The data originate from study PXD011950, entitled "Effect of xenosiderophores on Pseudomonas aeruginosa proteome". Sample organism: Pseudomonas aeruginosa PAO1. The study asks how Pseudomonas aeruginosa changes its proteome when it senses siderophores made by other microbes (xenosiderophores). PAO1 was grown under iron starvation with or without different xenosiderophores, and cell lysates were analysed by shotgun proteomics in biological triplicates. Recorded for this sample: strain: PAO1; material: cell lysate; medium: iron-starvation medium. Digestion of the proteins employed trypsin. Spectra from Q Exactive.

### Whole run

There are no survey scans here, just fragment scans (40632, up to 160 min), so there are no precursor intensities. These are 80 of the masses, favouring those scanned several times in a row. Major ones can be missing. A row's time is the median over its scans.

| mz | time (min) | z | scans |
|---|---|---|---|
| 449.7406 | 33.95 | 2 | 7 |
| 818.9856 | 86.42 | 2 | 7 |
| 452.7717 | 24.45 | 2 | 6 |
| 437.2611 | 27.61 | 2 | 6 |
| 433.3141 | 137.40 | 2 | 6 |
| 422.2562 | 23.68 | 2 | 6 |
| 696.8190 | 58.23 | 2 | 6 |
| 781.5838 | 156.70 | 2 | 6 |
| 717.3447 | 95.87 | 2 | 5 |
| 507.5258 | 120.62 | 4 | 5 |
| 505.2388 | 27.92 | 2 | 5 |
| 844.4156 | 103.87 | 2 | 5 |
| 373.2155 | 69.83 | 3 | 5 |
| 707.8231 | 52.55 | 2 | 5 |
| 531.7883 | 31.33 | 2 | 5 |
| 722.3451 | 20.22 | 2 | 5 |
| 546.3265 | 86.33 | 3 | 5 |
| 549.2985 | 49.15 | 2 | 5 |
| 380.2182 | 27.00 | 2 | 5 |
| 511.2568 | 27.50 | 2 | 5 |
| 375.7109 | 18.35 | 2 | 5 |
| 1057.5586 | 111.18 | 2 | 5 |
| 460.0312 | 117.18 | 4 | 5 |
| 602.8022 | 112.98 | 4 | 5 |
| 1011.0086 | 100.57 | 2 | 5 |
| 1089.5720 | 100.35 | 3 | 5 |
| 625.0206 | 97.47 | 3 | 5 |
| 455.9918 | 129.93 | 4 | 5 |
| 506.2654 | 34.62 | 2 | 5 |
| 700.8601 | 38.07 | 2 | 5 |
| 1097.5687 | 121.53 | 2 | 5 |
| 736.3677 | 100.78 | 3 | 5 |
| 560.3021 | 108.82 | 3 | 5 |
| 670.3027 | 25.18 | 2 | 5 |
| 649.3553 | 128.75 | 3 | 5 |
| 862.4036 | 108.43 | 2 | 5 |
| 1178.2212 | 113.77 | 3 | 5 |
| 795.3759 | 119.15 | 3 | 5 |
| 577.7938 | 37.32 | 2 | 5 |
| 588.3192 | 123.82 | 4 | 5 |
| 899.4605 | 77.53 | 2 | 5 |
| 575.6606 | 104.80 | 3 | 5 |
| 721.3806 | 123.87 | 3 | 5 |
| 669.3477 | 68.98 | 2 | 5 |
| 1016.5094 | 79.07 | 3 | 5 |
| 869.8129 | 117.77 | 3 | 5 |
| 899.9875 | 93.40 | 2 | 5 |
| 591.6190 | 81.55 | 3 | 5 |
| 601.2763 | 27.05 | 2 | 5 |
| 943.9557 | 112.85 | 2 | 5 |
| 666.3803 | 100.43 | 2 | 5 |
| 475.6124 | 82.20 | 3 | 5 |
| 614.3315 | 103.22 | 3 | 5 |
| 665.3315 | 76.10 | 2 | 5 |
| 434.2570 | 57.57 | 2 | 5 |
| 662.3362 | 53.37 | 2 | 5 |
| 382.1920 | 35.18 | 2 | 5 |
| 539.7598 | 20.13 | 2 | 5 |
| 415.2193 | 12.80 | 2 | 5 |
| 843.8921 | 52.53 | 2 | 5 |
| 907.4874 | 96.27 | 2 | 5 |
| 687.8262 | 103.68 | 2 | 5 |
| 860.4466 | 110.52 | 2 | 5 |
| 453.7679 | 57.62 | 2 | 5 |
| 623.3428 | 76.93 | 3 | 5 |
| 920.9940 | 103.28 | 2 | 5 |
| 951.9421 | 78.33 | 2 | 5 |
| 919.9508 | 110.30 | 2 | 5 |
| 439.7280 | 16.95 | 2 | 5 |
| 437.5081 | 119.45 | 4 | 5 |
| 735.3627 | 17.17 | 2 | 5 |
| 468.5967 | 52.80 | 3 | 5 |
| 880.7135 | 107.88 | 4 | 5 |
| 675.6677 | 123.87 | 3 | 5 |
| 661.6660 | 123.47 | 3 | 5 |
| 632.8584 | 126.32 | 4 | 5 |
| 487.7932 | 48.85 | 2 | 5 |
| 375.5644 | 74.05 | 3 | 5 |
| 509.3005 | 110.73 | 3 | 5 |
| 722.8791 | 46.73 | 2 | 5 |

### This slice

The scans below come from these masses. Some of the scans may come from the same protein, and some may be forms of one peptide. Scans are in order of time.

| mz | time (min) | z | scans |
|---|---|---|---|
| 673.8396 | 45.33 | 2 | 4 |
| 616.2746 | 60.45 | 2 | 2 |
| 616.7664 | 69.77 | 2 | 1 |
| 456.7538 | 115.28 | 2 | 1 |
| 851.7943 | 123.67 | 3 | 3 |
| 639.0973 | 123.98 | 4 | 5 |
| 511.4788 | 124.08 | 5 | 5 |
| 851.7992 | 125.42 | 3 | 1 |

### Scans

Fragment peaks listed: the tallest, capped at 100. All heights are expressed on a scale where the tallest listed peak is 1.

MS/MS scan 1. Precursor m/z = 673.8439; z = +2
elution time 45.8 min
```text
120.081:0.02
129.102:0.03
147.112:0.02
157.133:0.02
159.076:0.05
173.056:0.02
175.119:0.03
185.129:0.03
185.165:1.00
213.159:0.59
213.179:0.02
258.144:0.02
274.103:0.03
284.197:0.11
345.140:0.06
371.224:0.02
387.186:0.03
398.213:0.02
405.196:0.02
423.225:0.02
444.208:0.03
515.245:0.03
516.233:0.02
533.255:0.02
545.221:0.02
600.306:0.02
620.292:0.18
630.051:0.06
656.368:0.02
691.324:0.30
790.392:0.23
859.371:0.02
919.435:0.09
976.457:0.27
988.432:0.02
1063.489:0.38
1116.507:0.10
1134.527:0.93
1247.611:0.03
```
Fragment annotation:
y1-H2O	129.102
y1	147.112
int(IA-CO)	157.133
int(AS)	159.076
int(IA)	185.129
a2	185.165
b2	213.159
y2-H2O	258.144
int(SGE)	274.103
b3	284.197
int(SQE)	345.140
y3-H2O	387.186
y3	405.196
y4-H2O	515.245
y4-NH3	516.233
y4	533.255
y5	620.292
y6	691.324
y7	790.392
y8	919.435
y9	976.457
y10	1063.489
y11-H2O	1116.507
y11	1134.527
y12	1247.611
First choice: VIASGEVASQEEK, probability 99%
From: Potassium binding protein Kbp (PA5178, Q9HU11)

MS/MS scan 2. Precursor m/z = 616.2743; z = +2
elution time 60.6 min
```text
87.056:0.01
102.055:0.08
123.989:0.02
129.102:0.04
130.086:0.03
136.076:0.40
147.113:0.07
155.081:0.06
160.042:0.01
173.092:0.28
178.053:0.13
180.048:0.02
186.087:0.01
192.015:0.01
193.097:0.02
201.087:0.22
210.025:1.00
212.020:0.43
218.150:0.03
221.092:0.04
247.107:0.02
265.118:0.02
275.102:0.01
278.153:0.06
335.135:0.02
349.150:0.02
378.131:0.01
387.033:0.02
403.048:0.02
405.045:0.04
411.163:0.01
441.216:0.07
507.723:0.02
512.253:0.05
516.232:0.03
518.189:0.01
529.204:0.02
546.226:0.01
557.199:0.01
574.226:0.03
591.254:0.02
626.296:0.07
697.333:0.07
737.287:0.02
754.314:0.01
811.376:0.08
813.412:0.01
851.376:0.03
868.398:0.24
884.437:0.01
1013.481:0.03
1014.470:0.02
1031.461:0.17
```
Fragment annotation:
Imm-N	87.056
Imm-E	102.055
y1-H2O	129.102
y1-NH3	130.086
Imm-Y	136.076
y1	147.113
a2	173.092
int(NA)	186.087
int(YG-CO)	193.097
b2	201.087
int(YG)	221.092
y2	278.153
int(YGN)	335.135
int(NAY)	349.150
y3	441.216
y9-NH3++	507.723
y4	512.253
y9++	516.232
b5-NH3	518.189
y5	626.296
y6	697.333
y7	811.376
y8-NH3	851.376
y8	868.398
y9	1031.461
First choice: AEYGNANAYMK, probability 99%
From: Potassium binding protein Kbp (PA5178, Q9HU11)

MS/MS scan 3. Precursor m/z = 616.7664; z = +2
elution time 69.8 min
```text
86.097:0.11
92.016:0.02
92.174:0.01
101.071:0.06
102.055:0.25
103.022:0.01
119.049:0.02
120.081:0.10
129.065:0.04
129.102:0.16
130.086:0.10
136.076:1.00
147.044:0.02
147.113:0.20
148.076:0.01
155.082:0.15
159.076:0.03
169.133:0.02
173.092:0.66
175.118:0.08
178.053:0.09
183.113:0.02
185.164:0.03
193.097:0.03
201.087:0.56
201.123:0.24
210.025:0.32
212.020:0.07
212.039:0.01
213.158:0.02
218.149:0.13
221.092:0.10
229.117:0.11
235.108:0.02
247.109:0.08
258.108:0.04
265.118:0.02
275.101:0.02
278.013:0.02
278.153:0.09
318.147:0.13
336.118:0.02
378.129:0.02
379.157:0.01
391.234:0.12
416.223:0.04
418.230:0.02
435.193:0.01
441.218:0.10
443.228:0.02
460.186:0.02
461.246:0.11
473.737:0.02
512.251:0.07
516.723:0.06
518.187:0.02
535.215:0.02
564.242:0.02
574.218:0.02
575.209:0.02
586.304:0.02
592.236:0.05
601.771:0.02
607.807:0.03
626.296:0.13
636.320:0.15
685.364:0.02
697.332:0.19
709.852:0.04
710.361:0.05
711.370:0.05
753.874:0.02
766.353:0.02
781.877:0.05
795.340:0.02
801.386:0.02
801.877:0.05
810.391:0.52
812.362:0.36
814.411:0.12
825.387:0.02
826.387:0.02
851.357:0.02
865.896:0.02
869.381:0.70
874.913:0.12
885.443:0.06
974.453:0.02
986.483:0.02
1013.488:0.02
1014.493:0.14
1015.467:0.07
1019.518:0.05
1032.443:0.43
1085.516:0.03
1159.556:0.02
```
Against scan 2, this peptide measures about 0.98 Da heavier. Recurring here: scan 2's b2, y1, y2, y3, y4, y5 and y6. Moved by the same mass, divided by the ion's charge: that scan's y7 to 812.362, y8 to 869.381, y9 to 1032.443, y9++ to 516.723.
Fragment annotation:
Imm-E	102.055
y1-H2O	129.102
y1-NH3	130.086
Imm-Y	136.076
y1	147.113
a2	173.092
int(YG-CO)	193.097
b2	201.087
int(YG)	221.092
int(AY)	235.108
y2	278.153
int(YGN(+0.98))	336.118
y8++	435.193
y3	441.218
y4	512.251
y9++	516.723
b5-H2O	518.187
y5	626.296
y6	697.332
y7-NH3	795.340
y7	812.362
y8	869.381
y9	1032.443
First choice: AEYGN(+0.98)ANAYMK, probability 99%
From: Potassium binding protein Kbp (PA5178, Q9HU11)

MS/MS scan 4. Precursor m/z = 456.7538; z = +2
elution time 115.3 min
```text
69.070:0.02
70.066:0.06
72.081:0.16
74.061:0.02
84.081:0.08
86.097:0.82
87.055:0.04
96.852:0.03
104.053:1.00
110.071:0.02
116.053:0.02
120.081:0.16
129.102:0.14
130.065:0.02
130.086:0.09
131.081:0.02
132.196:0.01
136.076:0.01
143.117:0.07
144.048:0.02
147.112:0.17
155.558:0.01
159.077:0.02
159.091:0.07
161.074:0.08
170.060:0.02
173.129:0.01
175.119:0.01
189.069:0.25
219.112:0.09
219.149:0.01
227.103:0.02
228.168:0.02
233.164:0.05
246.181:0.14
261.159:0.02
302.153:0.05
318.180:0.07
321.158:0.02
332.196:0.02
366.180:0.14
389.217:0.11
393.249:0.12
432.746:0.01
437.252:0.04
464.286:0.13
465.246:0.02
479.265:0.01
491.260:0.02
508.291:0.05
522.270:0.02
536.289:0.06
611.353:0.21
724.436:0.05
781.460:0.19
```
Fragment annotation:
Imm-V	72.081
Imm-K-NH3	84.081
Imm-L/I	86.097
Imm-M	104.053
Imm-F	120.081
y1-H2O	129.102
y1-NH3	130.086
y1	147.112
a2	161.074
b2	189.069
int(FA)	219.112
y2-H2O	228.168
int(IF-CO)	233.164
y2	246.181
int(IF)	261.159
b3	302.153
int(GIF)	318.180
int(IFA)	332.196
int(FAF)	366.180
int(GIFA)	389.217
y3	393.249
y4	464.286
int(FAFV)	465.246
int(IFAF)	479.265
y5	611.353
y6	724.436
y7	781.460
First choice: MGIFAFVK, probability 99%
From: Potassium binding protein Kbp (PA5178, Q9HU11)

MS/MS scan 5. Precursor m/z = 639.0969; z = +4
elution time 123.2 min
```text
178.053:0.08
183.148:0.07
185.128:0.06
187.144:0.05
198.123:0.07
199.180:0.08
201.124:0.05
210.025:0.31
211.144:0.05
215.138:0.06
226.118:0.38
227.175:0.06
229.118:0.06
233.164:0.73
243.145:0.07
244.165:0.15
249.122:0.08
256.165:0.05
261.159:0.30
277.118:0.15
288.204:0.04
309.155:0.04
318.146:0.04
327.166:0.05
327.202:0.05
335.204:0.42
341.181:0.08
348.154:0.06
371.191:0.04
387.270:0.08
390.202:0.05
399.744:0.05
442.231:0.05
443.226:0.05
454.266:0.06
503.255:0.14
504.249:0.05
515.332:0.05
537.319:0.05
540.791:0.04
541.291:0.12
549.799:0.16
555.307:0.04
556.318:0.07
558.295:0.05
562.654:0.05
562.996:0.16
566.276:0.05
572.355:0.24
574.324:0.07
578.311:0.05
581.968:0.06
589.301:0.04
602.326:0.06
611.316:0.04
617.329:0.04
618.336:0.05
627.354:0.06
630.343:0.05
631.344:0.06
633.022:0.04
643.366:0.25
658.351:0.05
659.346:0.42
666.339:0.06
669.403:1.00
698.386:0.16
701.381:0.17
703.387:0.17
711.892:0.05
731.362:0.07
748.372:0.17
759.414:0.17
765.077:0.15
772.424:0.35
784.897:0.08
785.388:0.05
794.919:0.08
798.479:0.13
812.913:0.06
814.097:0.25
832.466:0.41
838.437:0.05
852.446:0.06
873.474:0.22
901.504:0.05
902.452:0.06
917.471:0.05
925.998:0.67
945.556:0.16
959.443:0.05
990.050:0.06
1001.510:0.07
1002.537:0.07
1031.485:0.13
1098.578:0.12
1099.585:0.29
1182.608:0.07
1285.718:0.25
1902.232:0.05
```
Fragment annotation:
int(LS)	201.124
a2	233.164
b2-H2O	243.145
int(FE-CO)	249.122
b2	261.159
int(FE)	277.118
y2	288.204
int(YPG)	318.146
y6++	335.204
int(PDK)	341.181
int(FEA)	348.154
y3	387.270
b3	390.202
b4-H2O	443.226
int(PDKI)	454.266
y4	515.332
y9++	537.319
int(PMLSH)	566.276
y5	572.355
int(PDKIY)	617.329
y11++	643.366
y6	669.403
y18+++	698.386
b6	703.387
y12++	711.892
y20+++	765.077
y21+++	814.097
y7	832.466
b15-H2O++	852.446
y16-NH3++	917.471
y16++	925.998
y8	945.556
y17++	990.050
y11	1285.718
First choice: IFEANKPMLSHPDKIYPGQVLR, probability 99%
From: Potassium binding protein Kbp (PA5178, Q9HU11)

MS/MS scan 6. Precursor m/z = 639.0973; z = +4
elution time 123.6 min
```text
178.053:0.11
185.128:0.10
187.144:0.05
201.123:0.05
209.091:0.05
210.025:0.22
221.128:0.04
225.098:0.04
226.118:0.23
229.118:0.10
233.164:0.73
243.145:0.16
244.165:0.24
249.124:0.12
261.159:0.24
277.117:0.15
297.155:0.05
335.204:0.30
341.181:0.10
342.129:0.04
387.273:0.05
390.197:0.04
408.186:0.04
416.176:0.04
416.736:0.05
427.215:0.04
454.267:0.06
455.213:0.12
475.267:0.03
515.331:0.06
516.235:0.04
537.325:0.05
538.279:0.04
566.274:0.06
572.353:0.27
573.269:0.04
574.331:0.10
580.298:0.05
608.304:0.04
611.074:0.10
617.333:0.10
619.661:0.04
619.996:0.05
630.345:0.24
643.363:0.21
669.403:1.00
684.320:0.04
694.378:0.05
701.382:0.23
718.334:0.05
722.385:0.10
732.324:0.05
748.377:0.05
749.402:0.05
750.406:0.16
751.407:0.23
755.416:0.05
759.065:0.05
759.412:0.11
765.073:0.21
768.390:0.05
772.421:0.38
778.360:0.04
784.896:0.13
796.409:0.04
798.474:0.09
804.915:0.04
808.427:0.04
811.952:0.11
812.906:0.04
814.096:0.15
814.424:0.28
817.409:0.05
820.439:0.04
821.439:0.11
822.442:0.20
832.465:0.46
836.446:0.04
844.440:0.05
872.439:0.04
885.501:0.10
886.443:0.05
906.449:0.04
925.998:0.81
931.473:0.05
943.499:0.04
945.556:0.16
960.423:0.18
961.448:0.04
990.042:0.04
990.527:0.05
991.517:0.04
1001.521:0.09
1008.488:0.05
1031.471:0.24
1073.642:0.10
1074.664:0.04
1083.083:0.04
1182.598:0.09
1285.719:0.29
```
The same precursor as scan 5 and at about the same time. Recurring here: that scan's y8, y9++, y11, y11++, y16++, y17++, y20+++ and y21+++.
Fragment annotation:
int(LS)	201.123
int(SH)	225.098
a2	233.164
b2-H2O	243.145
int(FE-CO)	249.124
b2	261.159
int(FE)	277.117
y6++	335.204
int(PDK)	341.181
y3	387.273
b3	390.197
y7++	416.736
int(PDKI)	454.267
y4	515.331
y9++	537.325
int(PMLSH)	566.274
y5	572.353
y11++	643.363
y6	669.403
y13++	755.416
y20+++	765.073
b14-NH3++	796.409
b14++	804.915
y14++	811.952
y21+++	814.096
y21+++ isotope	814.424
y7	832.465
y16++	925.998
b8	931.473
y8	945.556
y17++	990.042
b17++	991.517
y9	1073.642
y11	1285.719
First choice: IFEANKPMLSHPDKIYPGQVLR, probability 99%
From: Potassium binding protein Kbp (PA5178, Q9HU11)

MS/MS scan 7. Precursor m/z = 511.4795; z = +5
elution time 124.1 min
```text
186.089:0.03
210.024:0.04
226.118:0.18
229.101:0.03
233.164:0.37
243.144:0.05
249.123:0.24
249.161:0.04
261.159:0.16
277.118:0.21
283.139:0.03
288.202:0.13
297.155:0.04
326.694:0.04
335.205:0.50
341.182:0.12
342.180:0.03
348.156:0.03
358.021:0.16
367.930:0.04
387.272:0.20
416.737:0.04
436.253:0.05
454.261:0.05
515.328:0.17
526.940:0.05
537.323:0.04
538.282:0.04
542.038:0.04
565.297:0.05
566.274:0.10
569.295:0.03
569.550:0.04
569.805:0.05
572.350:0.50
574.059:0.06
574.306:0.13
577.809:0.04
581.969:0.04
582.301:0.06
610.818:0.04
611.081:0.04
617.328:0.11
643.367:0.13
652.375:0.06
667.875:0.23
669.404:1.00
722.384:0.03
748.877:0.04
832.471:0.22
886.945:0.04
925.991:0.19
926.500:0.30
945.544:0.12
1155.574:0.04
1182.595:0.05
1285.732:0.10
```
Same neutral mass as scan 6, in a different charge state and at about the same time. Recurring here: that scan's y6++, y7, y7++, y8, y9++, y11, y11++ and y16++.
Fragment annotation:
int(AN)	186.089
int(PM)	229.101
a2	233.164
int(NK)	243.144
int(FE-CO)	249.123
b2	261.159
int(FE)	277.118
int(PGQ)	283.139
y2	288.202
y6-NH3++	326.694
y6++	335.205
int(PDK)	341.182
int(FEA)	348.156
y3	387.272
y7++	416.737
y4	515.328
y9++	537.323
int(PMLSH)	566.274
y5	572.350
int(PDKIY)	617.328
y11++	643.367
y6-NH3	652.375
y6	669.404
y7	832.471
y16++	925.991
y16++ isotope	926.500
y8	945.544
y11	1285.732
First choice: IFEANKPMLSHPDKIYPGQVLR, probability 99%
From: Potassium binding protein Kbp (PA5178, Q9HU11)

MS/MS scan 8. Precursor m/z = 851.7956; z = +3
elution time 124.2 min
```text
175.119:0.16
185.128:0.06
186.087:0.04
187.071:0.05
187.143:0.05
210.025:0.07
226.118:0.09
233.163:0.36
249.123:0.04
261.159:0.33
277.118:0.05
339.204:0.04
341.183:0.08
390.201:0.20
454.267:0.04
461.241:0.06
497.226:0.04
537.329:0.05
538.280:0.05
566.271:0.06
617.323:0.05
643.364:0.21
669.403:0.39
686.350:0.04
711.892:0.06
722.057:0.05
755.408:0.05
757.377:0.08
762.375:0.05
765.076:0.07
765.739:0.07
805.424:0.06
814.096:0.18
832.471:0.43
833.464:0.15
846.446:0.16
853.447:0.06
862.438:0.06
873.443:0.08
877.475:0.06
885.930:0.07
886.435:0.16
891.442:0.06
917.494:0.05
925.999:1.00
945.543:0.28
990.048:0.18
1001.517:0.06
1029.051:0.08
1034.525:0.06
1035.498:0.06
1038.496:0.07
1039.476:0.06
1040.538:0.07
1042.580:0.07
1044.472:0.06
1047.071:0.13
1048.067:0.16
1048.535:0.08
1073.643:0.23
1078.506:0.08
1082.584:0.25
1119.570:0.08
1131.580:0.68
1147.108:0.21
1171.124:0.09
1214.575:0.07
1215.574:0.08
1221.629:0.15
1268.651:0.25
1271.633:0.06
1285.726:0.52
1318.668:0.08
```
Same neutral mass as scan 7, in a different charge state and at about the same time. Shared peaks include that scan's b2, y6, y7, y8, y9++, y11, y11++ and y16++.
Fragment annotation:
y1	175.119
int(AN)	186.087
a2	233.163
int(FE-CO)	249.123
b2	261.159
int(FE)	277.118
int(PDK)	341.183
b3	390.201
int(PDKI)	454.267
b4	461.241
y9++	537.329
int(PMLSH)	566.271
y11++	643.364
y6	669.403
b6-NH3	686.350
y12++	711.892
y19+++	722.057
y13++	755.408
y20+++	765.076
y21+++	814.096
y7	832.471
y15++	877.475
y16-NH3++	917.494
y16++	925.999
y8	945.543
y17++	990.048
y18++	1047.071
y9	1073.643
y19++	1082.584
b10	1131.580
y20++	1147.108
b11	1268.651
y11	1285.726
First choice: IFEANKPMLSHPDKIYPGQVLR, probability 99%
From: Potassium binding protein Kbp (PA5178, Q9HU11)

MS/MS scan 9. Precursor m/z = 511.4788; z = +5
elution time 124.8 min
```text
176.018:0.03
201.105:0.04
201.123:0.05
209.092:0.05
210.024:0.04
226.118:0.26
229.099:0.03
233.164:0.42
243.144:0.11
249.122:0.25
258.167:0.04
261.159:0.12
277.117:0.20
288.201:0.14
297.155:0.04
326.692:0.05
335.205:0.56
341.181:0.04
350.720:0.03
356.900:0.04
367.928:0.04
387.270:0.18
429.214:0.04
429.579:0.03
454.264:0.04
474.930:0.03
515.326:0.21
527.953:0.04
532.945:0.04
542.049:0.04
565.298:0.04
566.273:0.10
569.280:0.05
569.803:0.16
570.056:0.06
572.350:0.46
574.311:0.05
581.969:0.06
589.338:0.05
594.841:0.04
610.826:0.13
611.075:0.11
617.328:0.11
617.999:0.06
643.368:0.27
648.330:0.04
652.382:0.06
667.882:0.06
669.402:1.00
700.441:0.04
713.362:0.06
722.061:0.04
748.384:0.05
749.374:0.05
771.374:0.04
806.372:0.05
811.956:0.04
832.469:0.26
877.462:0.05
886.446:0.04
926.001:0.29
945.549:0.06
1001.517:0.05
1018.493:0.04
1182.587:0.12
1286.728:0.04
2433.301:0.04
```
Same neutral mass as scan 5, at another charge, but 2 min later. Recurring here: that scan's y4, y5, y6, y6++, y7, y8, y11++ and y16++.
Fragment annotation:
int(PM-CO)	201.105
int(LS)	201.123
int(PM)	229.099
a2	233.164
b2-H2O	243.144
int(FE-CO)	249.122
y4++	258.167
b2	261.159
int(FE)	277.117
y2	288.201
y6-NH3++	326.692
y6++	335.205
int(PDK)	341.181
y3	387.270
int(PMLS)	429.214
int(PDKI)	454.264
y12+++	474.930
y4	515.326
int(PMLSH)	566.273
y5	572.350
y10++	594.841
int(PDKIY)	617.328
y11++	643.368
y6-NH3	652.382
y6	669.402
y19+++	722.061
y14++	811.956
y7	832.469
y15++	877.462
y16++	926.001
y8	945.549
First choice: IFEANKPMLSHPDKIYPGQVLR, probability 99%
From: Potassium binding protein Kbp (PA5178, Q9HU11)

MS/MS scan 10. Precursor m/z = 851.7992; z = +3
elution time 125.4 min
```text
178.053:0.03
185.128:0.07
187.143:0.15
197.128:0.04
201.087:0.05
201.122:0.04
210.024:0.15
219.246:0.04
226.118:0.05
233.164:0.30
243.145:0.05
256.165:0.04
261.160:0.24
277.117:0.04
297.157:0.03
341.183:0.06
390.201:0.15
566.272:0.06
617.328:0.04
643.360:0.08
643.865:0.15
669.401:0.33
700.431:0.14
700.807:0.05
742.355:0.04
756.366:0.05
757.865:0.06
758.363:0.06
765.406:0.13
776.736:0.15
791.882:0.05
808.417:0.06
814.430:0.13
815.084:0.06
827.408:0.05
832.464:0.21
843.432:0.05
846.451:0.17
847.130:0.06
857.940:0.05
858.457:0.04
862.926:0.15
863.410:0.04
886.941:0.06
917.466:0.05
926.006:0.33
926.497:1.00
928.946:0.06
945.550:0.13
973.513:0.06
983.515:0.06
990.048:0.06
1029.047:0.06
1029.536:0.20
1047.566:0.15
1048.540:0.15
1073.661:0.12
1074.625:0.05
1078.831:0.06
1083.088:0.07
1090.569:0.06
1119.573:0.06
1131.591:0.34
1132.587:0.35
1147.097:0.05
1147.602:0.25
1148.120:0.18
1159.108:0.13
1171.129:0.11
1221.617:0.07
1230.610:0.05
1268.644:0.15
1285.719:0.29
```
The same precursor as scan 8. Recurring here: that scan's y7, y8, y9, y11, y11++, y16++, y17++ and y20++.
Fragment annotation:
a2	233.164
b2-H2O	243.145
b2	261.160
int(PDK)	341.183
b3	390.201
int(PMLSH)	566.272
int(PDKIY)	617.328
y11++	643.360
y6	669.401
y7	832.464
y16++	926.006
y8	945.550
y17++	990.048
y9	1073.661
b10	1131.591
b10 isotope	1132.587
y20++	1147.097
b11	1268.644
y11	1285.719
First choice: IFEANKPMLSHPDKIYPGQVLR, probability 90%
From: Potassium binding protein Kbp (PA5178, Q9HU11)

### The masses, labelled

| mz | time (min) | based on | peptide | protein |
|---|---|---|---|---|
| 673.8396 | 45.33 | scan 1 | VIASGEVASQEEK | Potassium binding protein Kbp (Q9HU11) |
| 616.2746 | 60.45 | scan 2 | AEYGNANAYMK | Potassium binding protein Kbp (Q9HU11) |
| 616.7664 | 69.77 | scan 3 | AEYGN(+0.98)ANAYMK | Potassium binding protein Kbp (Q9HU11) |
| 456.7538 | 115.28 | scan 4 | MGIFAFVK | Potassium binding protein Kbp (Q9HU11) |
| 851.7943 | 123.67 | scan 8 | IFEANKPMLSHPDKIYPGQVLR | Potassium binding protein Kbp (Q9HU11) |
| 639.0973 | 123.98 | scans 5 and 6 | IFEANKPMLSHPDKIYPGQVLR | Potassium binding protein Kbp (Q9HU11) |
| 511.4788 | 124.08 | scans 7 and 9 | IFEANKPMLSHPDKIYPGQVLR | Potassium binding protein Kbp (Q9HU11) |
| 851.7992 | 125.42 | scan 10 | IFEANKPMLSHPDKIYPGQVLR | Potassium binding protein Kbp (Q9HU11) |

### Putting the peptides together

- Scans 1, 2, 3, 4, 5, 6, 7, 8, 9 and 10: 4 peptides of Potassium binding protein Kbp (PA5178, Q9HU11). These scans cover residues 1-8, 52-64 and 110-142 of its 145 residues.